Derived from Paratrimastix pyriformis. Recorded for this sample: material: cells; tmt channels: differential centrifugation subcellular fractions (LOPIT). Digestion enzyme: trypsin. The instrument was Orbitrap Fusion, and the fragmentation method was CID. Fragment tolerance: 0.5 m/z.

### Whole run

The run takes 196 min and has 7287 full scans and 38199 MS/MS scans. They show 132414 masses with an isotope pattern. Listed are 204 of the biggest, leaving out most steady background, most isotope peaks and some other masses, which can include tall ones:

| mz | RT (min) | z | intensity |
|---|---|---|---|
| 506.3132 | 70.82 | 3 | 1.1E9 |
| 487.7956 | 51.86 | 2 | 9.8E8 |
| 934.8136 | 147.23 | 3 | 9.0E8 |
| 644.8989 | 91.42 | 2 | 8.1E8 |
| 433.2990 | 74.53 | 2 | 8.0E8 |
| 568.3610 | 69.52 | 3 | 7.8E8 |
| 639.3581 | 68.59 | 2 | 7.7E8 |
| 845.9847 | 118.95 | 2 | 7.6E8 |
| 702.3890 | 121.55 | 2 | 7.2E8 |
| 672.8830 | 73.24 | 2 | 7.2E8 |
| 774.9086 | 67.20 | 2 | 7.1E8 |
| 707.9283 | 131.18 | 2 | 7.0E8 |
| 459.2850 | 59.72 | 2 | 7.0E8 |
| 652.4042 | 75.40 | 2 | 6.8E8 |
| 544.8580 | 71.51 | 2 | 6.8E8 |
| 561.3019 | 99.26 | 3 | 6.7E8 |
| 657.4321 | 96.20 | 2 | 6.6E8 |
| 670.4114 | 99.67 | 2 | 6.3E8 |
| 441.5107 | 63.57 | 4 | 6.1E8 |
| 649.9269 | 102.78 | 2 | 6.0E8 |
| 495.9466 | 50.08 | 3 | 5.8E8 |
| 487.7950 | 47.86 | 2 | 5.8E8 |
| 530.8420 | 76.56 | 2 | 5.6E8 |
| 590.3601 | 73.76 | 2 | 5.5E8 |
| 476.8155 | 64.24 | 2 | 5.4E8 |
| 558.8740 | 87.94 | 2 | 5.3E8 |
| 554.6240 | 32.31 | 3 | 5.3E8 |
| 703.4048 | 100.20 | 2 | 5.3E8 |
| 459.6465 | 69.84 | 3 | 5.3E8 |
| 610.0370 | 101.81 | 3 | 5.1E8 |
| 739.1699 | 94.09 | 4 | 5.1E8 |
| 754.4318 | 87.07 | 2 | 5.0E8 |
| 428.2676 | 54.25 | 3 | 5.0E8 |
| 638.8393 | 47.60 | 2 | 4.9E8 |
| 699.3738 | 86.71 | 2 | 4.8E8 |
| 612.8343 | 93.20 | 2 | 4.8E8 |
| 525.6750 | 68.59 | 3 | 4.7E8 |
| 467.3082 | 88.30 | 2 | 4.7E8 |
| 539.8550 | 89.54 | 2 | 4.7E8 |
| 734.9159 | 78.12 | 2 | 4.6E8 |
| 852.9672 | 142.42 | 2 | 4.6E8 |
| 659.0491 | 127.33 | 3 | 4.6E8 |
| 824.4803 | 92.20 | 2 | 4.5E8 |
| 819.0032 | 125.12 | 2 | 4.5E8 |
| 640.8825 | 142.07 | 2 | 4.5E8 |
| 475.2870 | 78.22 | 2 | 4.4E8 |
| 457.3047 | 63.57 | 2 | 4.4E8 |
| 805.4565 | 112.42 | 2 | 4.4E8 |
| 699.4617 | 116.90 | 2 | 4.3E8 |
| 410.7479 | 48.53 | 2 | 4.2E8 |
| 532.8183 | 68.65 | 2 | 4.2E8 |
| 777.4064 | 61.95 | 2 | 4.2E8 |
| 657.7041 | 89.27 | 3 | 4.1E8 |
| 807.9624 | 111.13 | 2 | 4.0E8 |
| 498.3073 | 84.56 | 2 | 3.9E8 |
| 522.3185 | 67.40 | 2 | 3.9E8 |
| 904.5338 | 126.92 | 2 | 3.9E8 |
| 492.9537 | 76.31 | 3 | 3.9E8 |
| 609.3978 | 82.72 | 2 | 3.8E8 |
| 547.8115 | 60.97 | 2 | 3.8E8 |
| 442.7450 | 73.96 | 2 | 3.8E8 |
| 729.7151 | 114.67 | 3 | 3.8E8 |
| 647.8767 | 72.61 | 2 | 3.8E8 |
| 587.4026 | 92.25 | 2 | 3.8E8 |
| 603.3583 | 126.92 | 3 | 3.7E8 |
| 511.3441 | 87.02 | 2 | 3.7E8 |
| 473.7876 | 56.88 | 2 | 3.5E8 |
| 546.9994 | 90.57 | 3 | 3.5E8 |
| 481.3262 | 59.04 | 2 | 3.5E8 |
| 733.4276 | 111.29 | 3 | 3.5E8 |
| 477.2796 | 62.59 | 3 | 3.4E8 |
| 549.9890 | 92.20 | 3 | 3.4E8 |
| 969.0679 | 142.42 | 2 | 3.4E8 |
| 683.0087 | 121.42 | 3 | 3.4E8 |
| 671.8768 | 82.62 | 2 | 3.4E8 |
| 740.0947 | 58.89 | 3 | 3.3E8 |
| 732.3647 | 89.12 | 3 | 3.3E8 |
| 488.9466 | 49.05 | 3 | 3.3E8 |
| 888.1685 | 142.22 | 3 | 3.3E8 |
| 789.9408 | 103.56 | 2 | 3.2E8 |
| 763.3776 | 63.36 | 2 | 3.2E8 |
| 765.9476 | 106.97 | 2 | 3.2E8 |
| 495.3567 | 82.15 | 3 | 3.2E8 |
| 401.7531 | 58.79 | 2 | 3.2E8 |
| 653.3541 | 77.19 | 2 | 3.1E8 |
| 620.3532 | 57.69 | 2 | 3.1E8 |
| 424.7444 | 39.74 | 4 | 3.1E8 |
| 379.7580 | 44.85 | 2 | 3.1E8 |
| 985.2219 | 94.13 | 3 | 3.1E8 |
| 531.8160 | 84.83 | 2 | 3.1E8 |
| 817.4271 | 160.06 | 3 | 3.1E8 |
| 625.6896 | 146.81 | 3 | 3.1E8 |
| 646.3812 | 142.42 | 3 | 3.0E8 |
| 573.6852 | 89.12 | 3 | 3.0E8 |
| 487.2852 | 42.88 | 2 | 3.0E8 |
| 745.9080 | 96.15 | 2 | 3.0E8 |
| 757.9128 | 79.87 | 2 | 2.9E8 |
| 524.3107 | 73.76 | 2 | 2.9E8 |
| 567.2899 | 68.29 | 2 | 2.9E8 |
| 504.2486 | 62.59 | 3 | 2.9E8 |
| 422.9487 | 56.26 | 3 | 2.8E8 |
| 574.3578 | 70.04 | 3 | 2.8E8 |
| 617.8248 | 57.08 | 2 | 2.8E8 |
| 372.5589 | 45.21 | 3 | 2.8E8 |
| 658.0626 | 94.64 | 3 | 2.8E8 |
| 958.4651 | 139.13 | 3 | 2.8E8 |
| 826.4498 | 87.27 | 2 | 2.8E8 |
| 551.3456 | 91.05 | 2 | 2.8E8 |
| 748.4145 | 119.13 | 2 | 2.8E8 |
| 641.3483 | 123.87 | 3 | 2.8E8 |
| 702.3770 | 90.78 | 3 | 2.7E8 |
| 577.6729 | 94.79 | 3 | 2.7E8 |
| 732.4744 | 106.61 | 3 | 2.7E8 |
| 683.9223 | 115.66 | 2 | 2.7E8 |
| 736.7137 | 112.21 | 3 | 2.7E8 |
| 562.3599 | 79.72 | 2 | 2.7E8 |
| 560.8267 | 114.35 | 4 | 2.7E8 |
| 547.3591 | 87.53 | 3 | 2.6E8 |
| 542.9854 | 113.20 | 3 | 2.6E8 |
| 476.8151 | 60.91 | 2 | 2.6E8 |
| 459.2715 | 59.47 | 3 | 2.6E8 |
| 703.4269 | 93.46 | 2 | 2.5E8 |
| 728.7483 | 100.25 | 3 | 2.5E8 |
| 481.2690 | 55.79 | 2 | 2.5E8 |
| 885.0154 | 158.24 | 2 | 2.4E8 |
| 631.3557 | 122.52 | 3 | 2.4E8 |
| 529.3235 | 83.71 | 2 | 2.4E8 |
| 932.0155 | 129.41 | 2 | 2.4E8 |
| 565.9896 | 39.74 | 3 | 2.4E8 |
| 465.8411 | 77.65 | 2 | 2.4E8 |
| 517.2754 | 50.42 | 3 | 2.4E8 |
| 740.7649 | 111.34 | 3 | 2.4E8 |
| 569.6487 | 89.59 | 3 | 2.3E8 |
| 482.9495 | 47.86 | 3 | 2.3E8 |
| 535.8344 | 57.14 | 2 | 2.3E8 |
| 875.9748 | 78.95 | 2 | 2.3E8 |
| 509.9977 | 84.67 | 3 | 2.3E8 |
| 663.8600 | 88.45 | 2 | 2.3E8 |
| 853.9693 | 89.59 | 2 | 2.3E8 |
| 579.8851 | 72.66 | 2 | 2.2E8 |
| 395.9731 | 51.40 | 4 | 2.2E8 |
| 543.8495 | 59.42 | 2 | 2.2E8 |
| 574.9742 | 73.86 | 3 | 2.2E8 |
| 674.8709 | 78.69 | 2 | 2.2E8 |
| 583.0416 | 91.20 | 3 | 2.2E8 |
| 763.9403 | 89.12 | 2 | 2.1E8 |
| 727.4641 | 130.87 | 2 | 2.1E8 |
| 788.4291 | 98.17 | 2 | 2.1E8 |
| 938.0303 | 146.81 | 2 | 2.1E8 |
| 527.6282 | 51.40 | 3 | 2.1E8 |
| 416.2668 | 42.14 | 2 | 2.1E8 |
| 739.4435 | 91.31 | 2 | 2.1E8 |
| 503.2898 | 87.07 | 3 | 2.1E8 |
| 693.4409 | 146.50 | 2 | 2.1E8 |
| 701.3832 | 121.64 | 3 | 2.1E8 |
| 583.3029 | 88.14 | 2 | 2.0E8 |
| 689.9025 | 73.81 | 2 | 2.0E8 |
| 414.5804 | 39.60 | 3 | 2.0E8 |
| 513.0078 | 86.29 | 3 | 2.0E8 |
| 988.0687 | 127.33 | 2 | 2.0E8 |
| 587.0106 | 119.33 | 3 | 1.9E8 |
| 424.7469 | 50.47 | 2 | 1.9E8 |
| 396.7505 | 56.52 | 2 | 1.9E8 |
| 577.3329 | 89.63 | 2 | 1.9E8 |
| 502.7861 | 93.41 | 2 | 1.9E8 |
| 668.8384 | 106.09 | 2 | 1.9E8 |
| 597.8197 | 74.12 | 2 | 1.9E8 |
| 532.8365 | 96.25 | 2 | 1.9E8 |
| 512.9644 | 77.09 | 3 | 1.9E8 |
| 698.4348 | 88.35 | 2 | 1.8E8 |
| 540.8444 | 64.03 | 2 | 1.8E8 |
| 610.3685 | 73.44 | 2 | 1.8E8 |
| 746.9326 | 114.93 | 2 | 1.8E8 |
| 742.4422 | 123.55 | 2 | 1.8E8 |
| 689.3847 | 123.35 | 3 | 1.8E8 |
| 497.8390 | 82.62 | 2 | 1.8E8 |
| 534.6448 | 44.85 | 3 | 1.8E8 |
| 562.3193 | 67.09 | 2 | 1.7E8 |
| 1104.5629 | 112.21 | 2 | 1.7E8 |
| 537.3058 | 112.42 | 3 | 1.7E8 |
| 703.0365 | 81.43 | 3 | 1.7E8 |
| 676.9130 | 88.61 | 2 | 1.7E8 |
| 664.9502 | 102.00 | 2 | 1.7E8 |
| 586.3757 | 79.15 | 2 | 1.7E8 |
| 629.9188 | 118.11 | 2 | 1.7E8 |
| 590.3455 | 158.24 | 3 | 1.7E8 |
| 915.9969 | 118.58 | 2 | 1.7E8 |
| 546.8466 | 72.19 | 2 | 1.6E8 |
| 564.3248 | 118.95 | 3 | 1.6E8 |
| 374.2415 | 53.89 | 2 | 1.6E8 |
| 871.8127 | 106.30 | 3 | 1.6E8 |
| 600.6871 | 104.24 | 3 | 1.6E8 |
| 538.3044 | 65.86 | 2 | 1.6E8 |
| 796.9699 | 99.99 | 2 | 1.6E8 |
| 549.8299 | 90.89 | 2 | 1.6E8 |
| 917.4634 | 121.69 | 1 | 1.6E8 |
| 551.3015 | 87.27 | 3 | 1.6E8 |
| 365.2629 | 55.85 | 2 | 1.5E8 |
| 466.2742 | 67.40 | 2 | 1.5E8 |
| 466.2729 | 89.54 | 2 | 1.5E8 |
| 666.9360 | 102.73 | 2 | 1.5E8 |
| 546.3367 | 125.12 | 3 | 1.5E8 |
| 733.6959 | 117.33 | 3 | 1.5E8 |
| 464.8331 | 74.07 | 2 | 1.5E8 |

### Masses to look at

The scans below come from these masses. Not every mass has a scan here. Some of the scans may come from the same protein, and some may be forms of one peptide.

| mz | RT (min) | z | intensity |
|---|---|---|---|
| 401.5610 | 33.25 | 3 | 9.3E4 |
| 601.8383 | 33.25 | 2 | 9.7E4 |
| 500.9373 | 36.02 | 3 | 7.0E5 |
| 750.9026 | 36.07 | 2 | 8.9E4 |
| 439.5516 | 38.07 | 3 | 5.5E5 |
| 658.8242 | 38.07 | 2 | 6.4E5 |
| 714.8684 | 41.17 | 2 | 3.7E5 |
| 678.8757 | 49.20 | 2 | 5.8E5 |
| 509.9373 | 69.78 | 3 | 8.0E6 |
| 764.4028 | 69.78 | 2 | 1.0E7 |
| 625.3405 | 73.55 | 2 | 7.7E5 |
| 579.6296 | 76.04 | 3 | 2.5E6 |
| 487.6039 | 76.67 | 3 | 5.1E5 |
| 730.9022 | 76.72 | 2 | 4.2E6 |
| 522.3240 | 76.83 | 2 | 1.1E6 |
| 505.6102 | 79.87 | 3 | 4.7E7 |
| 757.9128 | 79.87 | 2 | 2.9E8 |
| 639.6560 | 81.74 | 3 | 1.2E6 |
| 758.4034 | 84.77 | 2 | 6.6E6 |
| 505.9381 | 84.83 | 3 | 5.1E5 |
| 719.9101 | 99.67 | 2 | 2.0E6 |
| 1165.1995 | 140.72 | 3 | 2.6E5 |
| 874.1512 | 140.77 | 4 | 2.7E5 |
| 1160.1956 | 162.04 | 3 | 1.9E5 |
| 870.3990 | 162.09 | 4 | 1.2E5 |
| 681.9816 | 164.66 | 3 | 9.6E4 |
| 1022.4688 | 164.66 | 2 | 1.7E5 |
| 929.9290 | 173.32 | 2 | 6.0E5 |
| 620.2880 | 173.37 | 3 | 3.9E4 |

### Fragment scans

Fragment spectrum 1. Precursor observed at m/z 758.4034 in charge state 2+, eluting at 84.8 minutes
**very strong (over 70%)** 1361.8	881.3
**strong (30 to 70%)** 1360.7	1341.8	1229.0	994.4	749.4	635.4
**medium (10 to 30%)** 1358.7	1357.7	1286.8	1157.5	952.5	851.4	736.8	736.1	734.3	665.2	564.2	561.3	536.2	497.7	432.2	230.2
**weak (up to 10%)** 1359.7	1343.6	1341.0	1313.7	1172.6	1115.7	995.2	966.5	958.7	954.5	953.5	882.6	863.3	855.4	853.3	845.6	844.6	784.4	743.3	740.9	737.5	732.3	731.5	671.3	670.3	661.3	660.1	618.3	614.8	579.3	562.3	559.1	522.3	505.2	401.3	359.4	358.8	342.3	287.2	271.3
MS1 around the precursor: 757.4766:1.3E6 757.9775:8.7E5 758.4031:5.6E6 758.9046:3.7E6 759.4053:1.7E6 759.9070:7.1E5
Fragment matches: y4+ = 522.3; y5+ +I = 635.4; y7+ +SQ[Deamidated] = 851.4; y8+ +T = 952.5; y10+ +GY = 1172.6; b1+ +[TMT6plex]-G = 287.2; b3+ +GG = 401.3; b4+ +Y = 564.2; b5+ +T = 665.2; b7+ +SQ[Deamidated] = 881.3; b8+ +I = 994.4; b9+ +Y = 1157.5; b11+ +AI = 1341.8; y2-NH3+ = 271.3; y4-NH3+ = 505.2; y5-NH3+ = 618.3; b6-H2O+ = 734.3; b7-H2O+ = 863.3; a4+ = 536.2; a8+ = 966.5; a11+ = 1313.7; precursor-H2O++ = 749.4; y8+ isotope = 953.5
Putative peptide: [TMT6plex]-GGGYTSQ[Deamidated]IYAIR, 99%
Source protein: 40S ribosomal protein S16-1 (PAPYR_5594, A0ABQ8UHB8)

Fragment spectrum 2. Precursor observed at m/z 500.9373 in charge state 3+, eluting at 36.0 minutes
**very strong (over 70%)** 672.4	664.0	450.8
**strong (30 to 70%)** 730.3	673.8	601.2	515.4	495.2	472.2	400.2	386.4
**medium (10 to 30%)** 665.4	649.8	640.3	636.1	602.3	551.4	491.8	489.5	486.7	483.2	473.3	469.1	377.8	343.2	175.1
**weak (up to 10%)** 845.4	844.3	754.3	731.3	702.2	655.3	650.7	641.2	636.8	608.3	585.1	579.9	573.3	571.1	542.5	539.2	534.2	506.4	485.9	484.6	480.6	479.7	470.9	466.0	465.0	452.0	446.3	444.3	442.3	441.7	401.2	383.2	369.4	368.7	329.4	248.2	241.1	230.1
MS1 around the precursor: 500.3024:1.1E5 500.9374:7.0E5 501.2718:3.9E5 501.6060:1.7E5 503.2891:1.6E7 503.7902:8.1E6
Fragment matches: y1+ +R = 175.1; y3+ +PQ = 400.2; y5++ +TR = 329.4; y6++ +N = 386.4; y7++ +E = 450.8; y8++ +E = 515.4; y9++ +E = 579.9; b1+ +[TMT6plex]-L = 343.2; b2+ +E = 472.2; b3+ +E = 601.2; b4+ +E = 730.3; b5+ +N = 844.3; b7++ +TR = 551.4; b9++ +PQ = 664.0; y4-NH3+ = 539.2; y5-NH3+ = 640.3; y6-NH3+ = 754.3; y7-H2O++ = 441.7; a2+ = 444.3; a3+ = 573.3; precursor-H2O+++ = 495.2; y3+ isotope = 401.2; b3+ isotope = 602.3; y5-NH3+ isotope = 641.2; b4+ isotope = 731.3; b5+ isotope = 845.4
Putative peptide: [TMT6plex]-LEEENTRPQR, 99%
Source protein: SAM domain-containing protein (PAPYR_4797, A0ABQ8ULE1)

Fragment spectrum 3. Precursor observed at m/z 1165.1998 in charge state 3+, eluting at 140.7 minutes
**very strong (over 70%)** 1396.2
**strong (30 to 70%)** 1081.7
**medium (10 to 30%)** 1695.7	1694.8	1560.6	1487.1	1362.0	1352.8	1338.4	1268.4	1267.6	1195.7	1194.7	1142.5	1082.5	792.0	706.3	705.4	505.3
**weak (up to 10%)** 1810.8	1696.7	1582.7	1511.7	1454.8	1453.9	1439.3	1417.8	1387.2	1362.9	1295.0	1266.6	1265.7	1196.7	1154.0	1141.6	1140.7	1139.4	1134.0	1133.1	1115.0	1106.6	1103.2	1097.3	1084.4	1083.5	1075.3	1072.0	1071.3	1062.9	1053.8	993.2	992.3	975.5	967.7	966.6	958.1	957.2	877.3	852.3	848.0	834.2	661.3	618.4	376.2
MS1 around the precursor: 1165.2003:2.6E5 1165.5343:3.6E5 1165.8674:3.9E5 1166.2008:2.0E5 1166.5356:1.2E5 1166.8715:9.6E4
Fragment matches: y1+ +K[TMT6plex] = 376.2; y2+ +E = 505.3; y3+ +I = 618.4; y4+ +S = 705.4; y5+ +F = 852.3; y6+ +N = 966.6; y7+ +D = 1081.7; y8+ +L = 1194.7; y9+ +A = 1265.7; y10+ +S = 1352.8; y11+ +T = 1453.9; y15++ = 957.2; b4+ = 661.3; b6+ +SE = 877.3; b8+ +DM[Oxidation] = 1139.4; b9+ +Q = 1267.6; b13+ = 1694.8; b13++ = 848.0; b18++ = 1115.0; b7-NH3+ = 975.5; b19-H2O++ = 1141.6
Putative peptide: [TMT6plex]-NADMSEDM[Oxidation]QQDAIDC[Carbamidomethyl]ATSALDNFSIEK[TMT6plex], 95%
Source protein: Dynein light chain LC6 (PAPYR_5706, A0ABQ8UJB2)

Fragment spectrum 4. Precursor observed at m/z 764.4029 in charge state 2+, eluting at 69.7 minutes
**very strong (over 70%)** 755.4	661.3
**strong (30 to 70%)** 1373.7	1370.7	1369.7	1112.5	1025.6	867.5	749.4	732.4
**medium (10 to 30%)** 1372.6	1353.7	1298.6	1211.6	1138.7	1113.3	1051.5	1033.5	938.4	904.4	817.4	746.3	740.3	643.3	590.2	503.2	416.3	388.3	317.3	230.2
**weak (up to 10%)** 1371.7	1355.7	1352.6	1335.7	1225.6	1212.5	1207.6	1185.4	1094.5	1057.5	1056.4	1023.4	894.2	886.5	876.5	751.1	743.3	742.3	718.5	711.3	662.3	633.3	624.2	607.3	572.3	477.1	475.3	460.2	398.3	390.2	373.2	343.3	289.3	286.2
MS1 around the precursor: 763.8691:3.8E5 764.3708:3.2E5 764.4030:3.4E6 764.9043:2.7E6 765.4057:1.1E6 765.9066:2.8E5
Fragment matches: y3+ +SQR = 390.2; y4+ +S = 477.1; y5+ +F = 624.2; y6+ +S = 711.3; y8+ +VG = 867.5; y9+ +A = 938.4; y10+ +S = 1025.6; y11+ +S = 1112.5; y12+ +V = 1211.6; b1+ +[TMT6plex]-S = 317.3; b2+ +V = 416.3; b3+ +S = 503.2; b4+ +S = 590.2; b5+ +A = 661.3; b7+ +VG = 817.4; b8+ +S = 904.4; b9+ +F = 1051.5; b10+ +S = 1138.7; b11+ +S = 1225.6; b12+ +Q = 1353.7; y2-NH3+ = 286.2; y3-NH3+ = 373.2; y4-NH3+ = 460.2; y5-NH3+ = 607.3; y11-H2O+ = 1094.5; b2-H2O+ = 398.3; b4-H2O+ = 572.3; b5-H2O+ = 643.3; b8-H2O+ = 886.5; b9-H2O+ = 1033.5; b11-H2O+ = 1207.6; b12-H2O+ = 1335.7; a1+ = 289.3; a2+ = 388.3; a3+ = 475.3; a5+ = 633.3; a8+ = 876.5; precursor-H2O++ = 755.4; b5+ isotope = 662.3; y12+ isotope = 1212.5
Putative peptide: [TMT6plex]-SVSSAVGSFSSQR, 99%
Source protein: Secretory carrier membrane protein (PAPYR_207, A0ABQ8UYY1)

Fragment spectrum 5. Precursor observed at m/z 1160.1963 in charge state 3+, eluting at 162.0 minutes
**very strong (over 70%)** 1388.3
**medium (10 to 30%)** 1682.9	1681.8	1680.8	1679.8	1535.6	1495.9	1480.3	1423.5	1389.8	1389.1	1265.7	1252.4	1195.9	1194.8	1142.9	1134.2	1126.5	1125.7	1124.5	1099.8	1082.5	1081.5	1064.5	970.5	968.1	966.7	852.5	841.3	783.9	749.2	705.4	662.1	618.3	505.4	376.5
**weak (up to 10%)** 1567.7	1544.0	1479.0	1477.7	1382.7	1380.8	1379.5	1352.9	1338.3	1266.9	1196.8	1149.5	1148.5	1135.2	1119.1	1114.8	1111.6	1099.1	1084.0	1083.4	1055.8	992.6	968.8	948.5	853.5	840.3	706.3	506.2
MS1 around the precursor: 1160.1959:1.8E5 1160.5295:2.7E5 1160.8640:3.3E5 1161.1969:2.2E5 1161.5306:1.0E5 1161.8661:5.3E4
Compared with scan 3, this peptide measures about 15.01 Da lighter. The peaks in common include that scan's y3+, y4+, y5+, y6+, y7+, y8+, y9+ and y10+. Moved by the same mass, divided by the ion's charge: that scan's b8+ to 1124.5, b9+ to 1252.4, b13+ to 1679.8, b13++ to 840.3.
Fragment matches: y1+ +K[TMT6plex] = 376.5; y2+ +E = 505.4; y3+ +I = 618.3; y4+ +S = 705.4; y5+ +F = 852.5; y6+ +N = 966.7; y7+ +D = 1081.5; y8+ +L = 1194.8; y9+ +A = 1265.7; y10+ +S = 1352.9; y16++ = 992.6; y26++ = 1567.7; b5+ = 749.2; b8+ +EDM = 1124.5; b9+ +Q = 1252.4; b10+ +Q = 1380.8; b13+ +DAI = 1679.8; b13++ = 840.3; b19++ = 1142.9; b11-H2O+ = 1477.7; b19-H2O++ = 1134.2; b25-H2O++ = 1479.0; y2+ isotope = 506.2; y4+ isotope = 706.3; y5+ isotope = 853.5; y7+ isotope = 1082.5; y8+ isotope = 1195.9; y9+ isotope = 1266.9; b13+ isotope = 1680.8
Putative peptide: [TMT6plex]-N[Deamidated]ADMSEDMQQDAIDC[Carbamidomethyl]ATSALDNFSIEK[TMT6plex], 90%
Source protein: Dynein light chain LC6 (PAPYR_5706, A0ABQ8UJB2)

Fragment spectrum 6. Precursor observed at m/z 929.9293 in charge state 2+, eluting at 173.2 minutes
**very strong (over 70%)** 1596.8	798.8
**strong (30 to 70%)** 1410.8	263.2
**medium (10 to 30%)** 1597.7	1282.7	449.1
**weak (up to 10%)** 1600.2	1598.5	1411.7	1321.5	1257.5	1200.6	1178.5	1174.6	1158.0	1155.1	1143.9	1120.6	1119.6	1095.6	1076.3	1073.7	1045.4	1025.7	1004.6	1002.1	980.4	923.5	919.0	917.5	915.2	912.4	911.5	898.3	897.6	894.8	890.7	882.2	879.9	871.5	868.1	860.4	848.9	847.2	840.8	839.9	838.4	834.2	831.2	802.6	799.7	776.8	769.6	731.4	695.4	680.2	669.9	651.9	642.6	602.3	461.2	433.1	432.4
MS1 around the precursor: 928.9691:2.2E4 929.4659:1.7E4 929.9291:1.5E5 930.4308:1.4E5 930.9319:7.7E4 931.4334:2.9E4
Fragment matches: y2+ +PF = 263.2; y3+ +W = 449.1; y9+ = 1257.5; b2+ +[TMT6plex]-DS = 432.4; b4+ +GI = 602.3; b5+ +E = 731.4; b6+ +W = 917.5; b7+ +S = 1004.6; b8+ +D = 1119.6; b9+ +Y = 1282.7; b10+ +Q = 1410.8; b11+ +W = 1596.8; y6-NH3+ = 838.4; a3+ = 461.2; b8+ isotope = 1120.6; b10+ isotope = 1411.7; b11+ isotope = 1597.7
Putative peptide: [TMT6plex]-DSGIEWSDYQWPF, 99%
Source protein: Secretory carrier membrane protein (PAPYR_207, A0ABQ8UYY1)

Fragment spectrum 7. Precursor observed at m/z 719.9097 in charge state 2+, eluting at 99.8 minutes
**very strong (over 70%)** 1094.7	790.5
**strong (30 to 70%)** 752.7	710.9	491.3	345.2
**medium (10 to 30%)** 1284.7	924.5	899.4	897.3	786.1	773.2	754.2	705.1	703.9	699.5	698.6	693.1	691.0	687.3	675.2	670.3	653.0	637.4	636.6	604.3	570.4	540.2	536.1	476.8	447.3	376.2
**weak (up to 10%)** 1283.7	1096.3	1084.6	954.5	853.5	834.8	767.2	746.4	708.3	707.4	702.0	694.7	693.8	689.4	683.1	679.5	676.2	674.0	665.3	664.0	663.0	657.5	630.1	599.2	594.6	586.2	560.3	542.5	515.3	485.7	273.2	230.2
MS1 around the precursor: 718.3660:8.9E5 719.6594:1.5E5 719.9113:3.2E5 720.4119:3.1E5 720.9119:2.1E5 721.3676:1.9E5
Fragment matches: y1+ +K[TMT6plex] = 376.2; y2+ +C[Carbamidomethyl] = 536.1; y3+ +F = 683.1; y4+ +A = 754.2; y5+ +V = 853.5; y6+ +A = 924.5; y8+ +AV = 1094.7; b1+ +[TMT6plex]-N[Deamidated] = 345.2; b3+ +AV = 515.3; b4+ +A = 586.2; y3-H2O+ = 665.3; precursor-H2O++ = 710.9
Putative peptide: [TMT6plex]-N[Deamidated]AVAVAFC[Carbamidomethyl]K[TMT6plex], 99%
Source protein: 40S ribosomal protein S16-1 (PAPYR_5594, A0ABQ8UHB8)

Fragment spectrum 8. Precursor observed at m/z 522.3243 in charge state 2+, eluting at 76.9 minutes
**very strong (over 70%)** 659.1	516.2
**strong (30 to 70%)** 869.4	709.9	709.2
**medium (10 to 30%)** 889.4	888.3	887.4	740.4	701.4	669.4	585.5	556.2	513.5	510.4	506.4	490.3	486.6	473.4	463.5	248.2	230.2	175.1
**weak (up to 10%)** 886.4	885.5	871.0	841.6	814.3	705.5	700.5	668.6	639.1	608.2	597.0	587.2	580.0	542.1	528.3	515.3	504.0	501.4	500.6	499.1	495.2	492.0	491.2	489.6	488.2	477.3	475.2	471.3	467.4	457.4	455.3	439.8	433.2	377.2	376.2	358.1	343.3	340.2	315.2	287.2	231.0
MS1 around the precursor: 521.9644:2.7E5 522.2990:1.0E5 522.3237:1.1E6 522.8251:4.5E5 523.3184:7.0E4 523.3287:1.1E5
Fragment matches: y1+ +R = 175.1; y4+ +LAE = 488.2; y6+ +NV = 701.4; b1+ +[TMT6plex]-I = 343.3; b3+ +NV = 556.2; b4+ +L = 669.4; b5+ +A = 740.4; b6+ +E = 869.4; y3-NH3+ = 358.1; y4-NH3+ = 471.3; a1+ = 315.2; a3+ = 528.3; precursor-H2O++ = 513.5
Putative peptide: [TMT6plex]-INVLAER, 90%
Source protein: Metallophosphatase family protein (PAPYR_1845, A0ABQ8URE5)

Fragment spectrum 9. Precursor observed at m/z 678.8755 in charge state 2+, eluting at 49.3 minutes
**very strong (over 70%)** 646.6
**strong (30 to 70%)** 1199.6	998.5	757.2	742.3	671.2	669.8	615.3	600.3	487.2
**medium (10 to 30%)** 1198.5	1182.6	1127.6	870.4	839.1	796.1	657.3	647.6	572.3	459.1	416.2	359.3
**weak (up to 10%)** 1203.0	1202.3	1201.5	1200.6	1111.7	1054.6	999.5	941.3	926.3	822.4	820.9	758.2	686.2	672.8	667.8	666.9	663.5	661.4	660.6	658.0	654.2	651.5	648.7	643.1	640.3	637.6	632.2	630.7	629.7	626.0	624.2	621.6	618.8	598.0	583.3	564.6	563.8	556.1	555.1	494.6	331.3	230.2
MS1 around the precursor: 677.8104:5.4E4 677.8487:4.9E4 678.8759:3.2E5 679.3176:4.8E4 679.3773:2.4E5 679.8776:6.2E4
Fragment matches: y6+ = 615.3; y7+ +A = 686.2; y8+ +A = 757.2; y9+ +I = 870.4; y11+ +GA = 998.5; b1+ +[TMT6plex]-E = 359.3; b2+ +G = 416.2; b3+ +A = 487.2; b4+ +I = 600.3; b5+ +A = 671.2; b6+ +A = 742.3; b9+ +PSQ = 1054.6; b10+ +G = 1111.7; b11+ +A = 1182.6; b4-NH3+ = 583.3; a1+ = 331.3; a3+ = 459.1; a4+ = 572.3; precursor-H2O++ = 669.8; y8+ isotope = 758.2; y11+ isotope = 999.5
Putative peptide: [TMT6plex]-EGAIAAPSQGAR, 99%
Source protein: Uncharacterized protein (PAPYR_1468, A0ABQ8UW69)

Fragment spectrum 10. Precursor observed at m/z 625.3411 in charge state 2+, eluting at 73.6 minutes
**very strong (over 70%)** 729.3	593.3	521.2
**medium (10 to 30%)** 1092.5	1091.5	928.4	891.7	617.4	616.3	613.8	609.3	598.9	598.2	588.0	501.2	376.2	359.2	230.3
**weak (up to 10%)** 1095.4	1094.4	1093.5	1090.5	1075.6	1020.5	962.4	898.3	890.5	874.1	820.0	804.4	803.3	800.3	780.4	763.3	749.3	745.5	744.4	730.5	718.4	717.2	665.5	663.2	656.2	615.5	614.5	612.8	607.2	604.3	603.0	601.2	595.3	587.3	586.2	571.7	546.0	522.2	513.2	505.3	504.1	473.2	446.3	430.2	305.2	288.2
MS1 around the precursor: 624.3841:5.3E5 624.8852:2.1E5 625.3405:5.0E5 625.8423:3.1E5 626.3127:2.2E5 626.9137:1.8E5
Fragment matches: y4+ = 521.2; y6+ +LD = 749.3; y8++ +AA = 446.3; b1+ +[TMT6plex]-E = 359.2; b2+ +A = 430.2; b3+ +A = 501.2; b5+ +LD = 729.3; b6+ +A = 800.3; b7+ +Q = 928.4; b8+ +F = 1075.6; y4-NH3+ = 504.1; y7-NH3+ = 803.3; a3+ = 473.2; precursor-H2O++ = 616.3; y4+ isotope = 522.2; b5+ isotope = 730.5
Putative peptide: [TMT6plex]-EAALDAQFR, 99%
Source protein: Uncharacterized protein (PAPYR_731, A0ABQ8UUB5)

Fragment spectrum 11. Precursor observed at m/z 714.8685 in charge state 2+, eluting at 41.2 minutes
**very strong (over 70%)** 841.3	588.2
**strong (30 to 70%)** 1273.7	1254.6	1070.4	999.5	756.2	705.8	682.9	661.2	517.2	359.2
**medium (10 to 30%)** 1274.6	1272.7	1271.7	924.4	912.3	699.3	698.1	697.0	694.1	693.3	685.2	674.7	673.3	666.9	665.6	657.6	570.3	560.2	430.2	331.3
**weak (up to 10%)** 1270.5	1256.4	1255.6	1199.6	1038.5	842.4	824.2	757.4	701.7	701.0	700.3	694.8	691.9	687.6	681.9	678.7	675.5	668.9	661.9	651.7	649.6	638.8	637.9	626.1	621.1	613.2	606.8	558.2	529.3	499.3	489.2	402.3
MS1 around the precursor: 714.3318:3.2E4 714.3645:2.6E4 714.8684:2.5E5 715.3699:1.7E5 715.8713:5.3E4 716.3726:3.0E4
Fragment matches: y7+ = 673.3; y9+ +PA = 841.3; y10+ +A = 912.3; y11+ +S = 999.5; y12+ +A = 1070.4; b1+ +[TMT6plex]-E = 359.2; b2+ +A = 430.2; b3+ +S = 517.2; b4+ +A = 588.2; b5+ +P = 685.2; b6+ +A = 756.2; b8+ +PA = 924.4; b12+ = 1254.6; y6-H2O+ = 558.2; b3-H2O+ = 499.3; b4-H2O+ = 570.3; a2+ = 402.3; a3+ = 489.2; a4+ = 560.2; precursor-H2O++ = 705.8; y9+ isotope = 842.4; b12+ isotope = 1255.6
Putative peptide: [TMT6plex]-EASAPAPAGTGDR, 99%
Source protein: Metallophosphatase family protein (PAPYR_1845, A0ABQ8URE5)

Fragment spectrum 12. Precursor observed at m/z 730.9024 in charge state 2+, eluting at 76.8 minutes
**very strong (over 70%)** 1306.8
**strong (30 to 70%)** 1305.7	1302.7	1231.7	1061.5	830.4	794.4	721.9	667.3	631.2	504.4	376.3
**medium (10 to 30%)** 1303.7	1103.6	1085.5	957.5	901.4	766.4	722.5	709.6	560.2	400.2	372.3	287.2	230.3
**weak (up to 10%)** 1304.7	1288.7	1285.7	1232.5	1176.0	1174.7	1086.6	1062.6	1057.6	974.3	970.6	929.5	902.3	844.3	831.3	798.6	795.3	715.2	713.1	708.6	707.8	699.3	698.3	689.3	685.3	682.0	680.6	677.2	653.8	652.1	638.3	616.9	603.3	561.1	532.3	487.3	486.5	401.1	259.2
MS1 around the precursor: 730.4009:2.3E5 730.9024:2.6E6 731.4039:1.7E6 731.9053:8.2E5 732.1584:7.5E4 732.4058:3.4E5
Fragment matches: y1+ +K[TMT6plex] = 376.3; y2+ +Q = 504.4; y3+ +Y = 667.3; y4+ +Y = 830.4; y5+ +A = 901.4; y6+ +C[Carbamidomethyl] = 1061.5; y7+ +I = 1174.7; b1+ +[TMT6plex]-G = 287.2; b2+ +I = 400.2; b3+ +C[Carbamidomethyl] = 560.2; b4+ +A = 631.2; b5+ +Y = 794.4; b6+ +Y = 957.5; b7+ +Q = 1085.5; y2-NH3+ = 487.3; a1+ = 259.2; a2+ = 372.3; a3+ = 532.3; a4+ = 603.3; a5+ = 766.4; a6+ = 929.5; a7+ = 1057.6; precursor-H2O++ = 721.9; b2+ isotope = 401.1; b3+ isotope = 561.1; b5+ isotope = 795.3; y4+ isotope = 831.3; y5+ isotope = 902.3; y6+ isotope = 1062.6; b7+ isotope = 1086.6
Putative peptide: [TMT6plex]-GIC[Carbamidomethyl]AYYQK[TMT6plex], 99%
Source protein: 40S ribosomal protein S16-1 (PAPYR_5594, A0ABQ8UHB8)

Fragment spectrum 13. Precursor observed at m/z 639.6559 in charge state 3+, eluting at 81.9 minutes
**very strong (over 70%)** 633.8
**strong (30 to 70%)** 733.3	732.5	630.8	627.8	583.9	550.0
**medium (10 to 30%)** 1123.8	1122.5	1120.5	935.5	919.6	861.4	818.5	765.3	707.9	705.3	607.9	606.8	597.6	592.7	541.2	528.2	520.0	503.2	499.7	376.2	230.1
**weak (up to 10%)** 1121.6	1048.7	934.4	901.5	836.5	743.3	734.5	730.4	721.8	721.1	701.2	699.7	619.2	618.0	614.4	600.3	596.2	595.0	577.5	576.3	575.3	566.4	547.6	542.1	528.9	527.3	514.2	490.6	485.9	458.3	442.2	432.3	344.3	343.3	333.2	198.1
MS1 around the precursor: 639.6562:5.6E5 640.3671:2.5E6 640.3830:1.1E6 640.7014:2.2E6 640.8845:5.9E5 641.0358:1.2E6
Fragment matches: y3+ +GTR = 333.2; y4+ +V = 432.3; y5+ +A = 503.2; y8+ +LAM = 818.5; y9+ +T = 919.6; y10++ +H = 528.9; y11++ +Q = 592.7; y13++ +C[Carbamidomethyl]D = 730.4; b1+ +[TMT6plex]-L = 343.3; b2+ +D = 458.3; b5+ +C[Carbamidomethyl]DQ = 861.4; b6++ +H = 499.7; b7++ +T = 550.0; b8++ +L = 606.8; b10++ +AM = 707.9; b11++ +A = 743.3; y9-H2O+ = 901.5; y11-H2O++ = 583.9; b3-H2O+ = 600.3; b7-H2O++ = 541.2; y7+ or a4+ = 705.3; precursor-H2O+++ = 633.8
Putative peptide: [TMT6plex]-LDC[Carbamidomethyl]DQHTLAMAVGTR, 99%
Source protein: Uncharacterized protein (PAPYR_9524, A0ABQ8U9R2)

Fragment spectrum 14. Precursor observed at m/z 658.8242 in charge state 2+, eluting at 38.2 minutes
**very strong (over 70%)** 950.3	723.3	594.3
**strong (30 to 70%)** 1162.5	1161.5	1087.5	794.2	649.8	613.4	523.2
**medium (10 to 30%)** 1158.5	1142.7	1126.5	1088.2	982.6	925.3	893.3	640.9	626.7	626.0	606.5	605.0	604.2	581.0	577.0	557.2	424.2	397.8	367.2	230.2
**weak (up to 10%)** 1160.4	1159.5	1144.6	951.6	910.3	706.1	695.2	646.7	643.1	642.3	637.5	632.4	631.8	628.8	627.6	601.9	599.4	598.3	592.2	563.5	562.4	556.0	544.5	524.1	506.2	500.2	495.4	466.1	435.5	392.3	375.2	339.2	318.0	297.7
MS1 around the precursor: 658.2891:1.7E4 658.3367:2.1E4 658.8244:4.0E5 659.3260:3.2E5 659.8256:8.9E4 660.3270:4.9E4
Fragment matches: y3+ +GC[Carbamidomethyl]R = 392.3; y5++ +AM = 297.7; y7+ +AE = 794.2; y8+ +V = 893.3; y9+ +G = 950.3; b1+ +[TMT6plex]-H = 367.2; b2+ +G = 424.2; b3+ +V = 523.2; b4+ +A = 594.3; b7+ +EAM = 925.3; b8+ +G = 982.6; y2-NH3+ = 318.0; y3-NH3+ = 375.2; y6-NH3+ = 706.1; a1+ = 339.2; a3+ = 495.4; y7++ or b6++ = 397.8; y6+ or b5+ = 723.3; precursor-H2O++ = 649.8; b3+ isotope = 524.1
Putative peptide: [TMT6plex]-HGVAEAMGC[Carbamidomethyl]R, 99%
Source protein: Uncharacterized protein (PAPYR_9524, A0ABQ8U9R2)

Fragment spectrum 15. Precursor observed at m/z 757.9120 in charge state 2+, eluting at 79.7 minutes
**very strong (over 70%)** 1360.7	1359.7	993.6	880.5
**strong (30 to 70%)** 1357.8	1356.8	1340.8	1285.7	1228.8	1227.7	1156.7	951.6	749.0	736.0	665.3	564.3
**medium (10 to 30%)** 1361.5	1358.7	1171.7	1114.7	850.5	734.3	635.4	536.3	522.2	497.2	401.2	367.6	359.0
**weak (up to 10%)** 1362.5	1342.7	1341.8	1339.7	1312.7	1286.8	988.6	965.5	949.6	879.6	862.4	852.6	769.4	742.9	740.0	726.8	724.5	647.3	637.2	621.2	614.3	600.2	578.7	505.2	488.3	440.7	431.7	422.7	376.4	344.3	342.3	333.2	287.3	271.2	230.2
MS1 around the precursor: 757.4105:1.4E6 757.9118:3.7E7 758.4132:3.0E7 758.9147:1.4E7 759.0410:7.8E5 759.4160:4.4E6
Compared with scan 1, the neutral mass is about 0.98 Da lighter. The peaks in common include scan 1's b1+, b3+, b4+, b5+, y4+ and y5+.
Fragment matches: y3+ +AIR = 359.0; y4+ +Y = 522.2; y5+ +I = 635.4; y7+ +SQ = 850.5; y8+ +T = 951.6; y9+ +Y = 1114.7; y10+ +G = 1171.7; b1+ +[TMT6plex]-G = 287.3; b2+ +G = 344.3; b3+ +G = 401.2; b4+ +Y = 564.3; b5+ +T = 665.3; b7+ +SQ = 880.5; b8+ +I = 993.6; b9+ +Y = 1156.7; b10+ +A = 1227.7; b11+ +I = 1340.8; y2-NH3+ = 271.2; y3-NH3+ = 342.3; y4-NH3+ = 505.2; b5-H2O+ = 647.3; b6-H2O+ = 734.3; b7-H2O+ = 862.4; a4+ = 536.3; a6+ = 724.5; a7+ = 852.6; a8+ = 965.5; a11+ = 1312.7; precursor-H2O++ = 749.0; b11+ isotope = 1341.8
Putative peptide: [TMT6plex]-GGGYTSQIYAIR, 99%
Source protein: 40S ribosomal protein S16-1 (PAPYR_5594, A0ABQ8UHB8)

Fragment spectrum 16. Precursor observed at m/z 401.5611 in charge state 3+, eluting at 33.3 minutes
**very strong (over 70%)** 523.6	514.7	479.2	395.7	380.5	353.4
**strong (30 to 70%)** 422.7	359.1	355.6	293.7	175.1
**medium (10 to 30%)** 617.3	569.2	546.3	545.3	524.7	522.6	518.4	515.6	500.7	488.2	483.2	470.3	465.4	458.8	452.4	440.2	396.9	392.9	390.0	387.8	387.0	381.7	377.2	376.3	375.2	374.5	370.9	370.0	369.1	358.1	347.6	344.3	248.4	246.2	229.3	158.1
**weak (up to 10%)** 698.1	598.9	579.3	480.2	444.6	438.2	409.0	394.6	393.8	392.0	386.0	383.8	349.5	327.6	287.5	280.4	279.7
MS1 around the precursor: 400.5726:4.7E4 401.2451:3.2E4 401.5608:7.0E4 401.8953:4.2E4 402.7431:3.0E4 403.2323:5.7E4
Fragment matches: y1+ +R = 175.1; y2+ +A = 246.2; y3+ +L = 359.1; y4+ +E = 488.2; y5+ +E = 617.3; b2++ +[TMT6plex]-RA = 229.3; b3++ +E = 293.7; b5++ +EE = 422.7; b6++ +L = 479.2; b7++ +A = 514.7; b2-NH3+ = 440.2; b4++ or a1+ = 358.1; precursor-H2O+++ = 395.7
Putative peptide: [TMT6plex]-RAEEELAR, 99%
Source protein: Uncharacterized protein (PAPYR_731, A0ABQ8UUB5)

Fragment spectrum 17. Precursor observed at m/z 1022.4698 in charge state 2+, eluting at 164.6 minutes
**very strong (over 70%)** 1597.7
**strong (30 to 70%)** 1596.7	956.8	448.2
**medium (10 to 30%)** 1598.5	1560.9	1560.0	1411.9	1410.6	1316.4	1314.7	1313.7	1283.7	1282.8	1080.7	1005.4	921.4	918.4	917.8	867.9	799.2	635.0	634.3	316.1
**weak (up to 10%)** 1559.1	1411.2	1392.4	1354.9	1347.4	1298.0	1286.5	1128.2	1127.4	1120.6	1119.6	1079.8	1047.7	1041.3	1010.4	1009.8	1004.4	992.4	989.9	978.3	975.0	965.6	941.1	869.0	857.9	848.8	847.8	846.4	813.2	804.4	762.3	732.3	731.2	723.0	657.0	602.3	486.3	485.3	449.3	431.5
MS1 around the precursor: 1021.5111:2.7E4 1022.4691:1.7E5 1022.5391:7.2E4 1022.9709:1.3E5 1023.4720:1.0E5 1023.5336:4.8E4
Compared with scan 6, the neutral mass is about 185.08 Da heavier. Shared peaks include scan 6's b4+, b5+, b7+, b8+, b9+, b10+ and b11+. Shifted by that mass: that scan's y2+ to 448.2 (y4+ here), y3+ to 634.3 (y5+ here).
Fragment matches: y4+ = 448.2; y5+ +W = 634.3; y6+ +Q = 762.3; y9+ +SDY = 1127.4; y10+ +W = 1313.7; b4+ = 602.3; b5+ +E = 731.2; b7+ +WS = 1004.4; b8+ +D = 1119.6; b9+ +Y = 1282.8; b10+ +Q = 1410.6; b11+ +W = 1596.7; y4+ isotope = 449.3; b8+ isotope = 1120.6
Putative peptide: [TMT6plex]-DSGIEWSDYQWPFAN, 99%
Source protein: Secretory carrier membrane protein (PAPYR_207, A0ABQ8UYY1)

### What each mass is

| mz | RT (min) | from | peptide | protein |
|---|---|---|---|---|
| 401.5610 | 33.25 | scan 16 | [TMT6plex]-RAEEELAR | Uncharacterized protein (A0ABQ8UUB5) |
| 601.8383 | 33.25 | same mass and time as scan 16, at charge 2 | [TMT6plex]-RAEEELAR | Uncharacterized protein (A0ABQ8UUB5) |
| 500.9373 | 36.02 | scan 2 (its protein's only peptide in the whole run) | [TMT6plex]-LEEENTRPQR | SAM domain-containing protein (A0ABQ8ULE1) (rests on one peptide) |
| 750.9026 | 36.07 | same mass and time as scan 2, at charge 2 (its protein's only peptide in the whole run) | [TMT6plex]-LEEENTRPQR | SAM domain-containing protein (A0ABQ8ULE1) (rests on one peptide) |
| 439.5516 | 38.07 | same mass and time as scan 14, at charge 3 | [TMT6plex]-HGVAEAMGC[Carbamidomethyl]R | Uncharacterized protein (A0ABQ8U9R2) |
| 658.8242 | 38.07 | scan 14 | [TMT6plex]-HGVAEAMGC[Carbamidomethyl]R | Uncharacterized protein (A0ABQ8U9R2) |
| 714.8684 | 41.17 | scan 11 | [TMT6plex]-EASAPAPAGTGDR | Metallophosphatase family protein (A0ABQ8URE5) |
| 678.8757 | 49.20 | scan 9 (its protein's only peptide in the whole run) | [TMT6plex]-EGAIAAPSQGAR | Uncharacterized protein (A0ABQ8UW69) (rests on one peptide) |
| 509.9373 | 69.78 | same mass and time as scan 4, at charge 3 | [TMT6plex]-SVSSAVGSFSSQR | Secretory carrier membrane protein (A0ABQ8UYY1) |
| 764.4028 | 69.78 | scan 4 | [TMT6plex]-SVSSAVGSFSSQR | Secretory carrier membrane protein (A0ABQ8UYY1) |
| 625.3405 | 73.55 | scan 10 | [TMT6plex]-EAALDAQFR | Uncharacterized protein (A0ABQ8UUB5) |
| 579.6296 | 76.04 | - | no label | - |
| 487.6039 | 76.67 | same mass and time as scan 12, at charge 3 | [TMT6plex]-GIC[Carbamidomethyl]AYYQK[TMT6plex] | 40S ribosomal protein S16-1 (A0ABQ8UHB8) |
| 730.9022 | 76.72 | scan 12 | [TMT6plex]-GIC[Carbamidomethyl]AYYQK[TMT6plex] | 40S ribosomal protein S16-1 (A0ABQ8UHB8) |
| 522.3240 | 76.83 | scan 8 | [TMT6plex]-INVLAER | Metallophosphatase family protein (A0ABQ8URE5) |
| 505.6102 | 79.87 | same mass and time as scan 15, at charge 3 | [TMT6plex]-GGGYTSQIYAIR | 40S ribosomal protein S16-1 (A0ABQ8UHB8) |
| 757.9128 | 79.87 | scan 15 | [TMT6plex]-GGGYTSQIYAIR | 40S ribosomal protein S16-1 (A0ABQ8UHB8) |
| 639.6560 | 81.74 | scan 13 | [TMT6plex]-LDC[Carbamidomethyl]DQHTLAMAVGTR | Uncharacterized protein (A0ABQ8U9R2) |
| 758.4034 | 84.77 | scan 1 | [TMT6plex]-GGGYTSQ[Deamidated]IYAIR | 40S ribosomal protein S16-1 (A0ABQ8UHB8) |
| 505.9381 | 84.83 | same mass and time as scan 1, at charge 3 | [TMT6plex]-GGGYTSQ[Deamidated]IYAIR | 40S ribosomal protein S16-1 (A0ABQ8UHB8) |
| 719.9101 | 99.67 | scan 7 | [TMT6plex]-N[Deamidated]AVAVAFC[Carbamidomethyl]K[TMT6plex] | 40S ribosomal protein S16-1 (A0ABQ8UHB8) |
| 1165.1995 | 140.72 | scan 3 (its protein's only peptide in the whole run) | [TMT6plex]-NADMSEDM[Oxidation]QQDAIDC[Carbamidomethyl]ATSALDNFSIEK[TMT6plex] | Dynein light chain LC6 (A0ABQ8UJB2) (rests on one peptide) |
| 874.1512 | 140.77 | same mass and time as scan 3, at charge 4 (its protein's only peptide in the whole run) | [TMT6plex]-NADMSEDM[Oxidation]QQDAIDC[Carbamidomethyl]ATSALDNFSIEK[TMT6plex] | Dynein light chain LC6 (A0ABQ8UJB2) (rests on one peptide) |
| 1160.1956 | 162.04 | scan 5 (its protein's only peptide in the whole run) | [TMT6plex]-N[Deamidated]ADMSEDMQQDAIDC[Carbamidomethyl]ATSALDNFSIEK[TMT6plex] | Dynein light chain LC6 (A0ABQ8UJB2) (rests on one peptide) |
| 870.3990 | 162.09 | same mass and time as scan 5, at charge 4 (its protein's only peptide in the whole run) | [TMT6plex]-N[Deamidated]ADMSEDMQQDAIDC[Carbamidomethyl]ATSALDNFSIEK[TMT6plex] | Dynein light chain LC6 (A0ABQ8UJB2) (rests on one peptide) |
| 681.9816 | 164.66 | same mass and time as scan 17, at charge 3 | [TMT6plex]-DSGIEWSDYQWPFAN | Secretory carrier membrane protein (A0ABQ8UYY1) |
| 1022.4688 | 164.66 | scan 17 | [TMT6plex]-DSGIEWSDYQWPFAN | Secretory carrier membrane protein (A0ABQ8UYY1) |
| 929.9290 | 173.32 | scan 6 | [TMT6plex]-DSGIEWSDYQWPF | Secretory carrier membrane protein (A0ABQ8UYY1) |
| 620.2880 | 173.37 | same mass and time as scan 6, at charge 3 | [TMT6plex]-DSGIEWSDYQWPF | Secretory carrier membrane protein (A0ABQ8UYY1) |

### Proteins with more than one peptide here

- Scans 1, 7, 12 and 15: 3 peptides of 40S ribosomal protein S16-1 (PAPYR_5594, A0ABQ8UHB8). These scans cover residues 16-24, 72-83 and 89-96 of its 144 residues.
- Scans 4, 6 and 17: 3 peptides of Secretory carrier membrane protein (PAPYR_207, A0ABQ8UYY1). These scans cover residues 17-44 of its 207 residues.
- Scans 8 and 11: 2 peptides of Metallophosphatase family protein (PAPYR_1845, A0ABQ8URE5). These scans cover residues 124-130 and 506-518 of its 562 residues.
- Scans 10 and 16: 2 peptides of Uncharacterized protein (PAPYR_731, A0ABQ8UUB5). These scans cover residues 178-185 and 566-574 of its 2420 residues.
- Scans 13 and 14: 2 peptides of Uncharacterized protein (PAPYR_9524, A0ABQ8U9R2). These scans cover residues 27-36 and 55-69 of its 87 residues.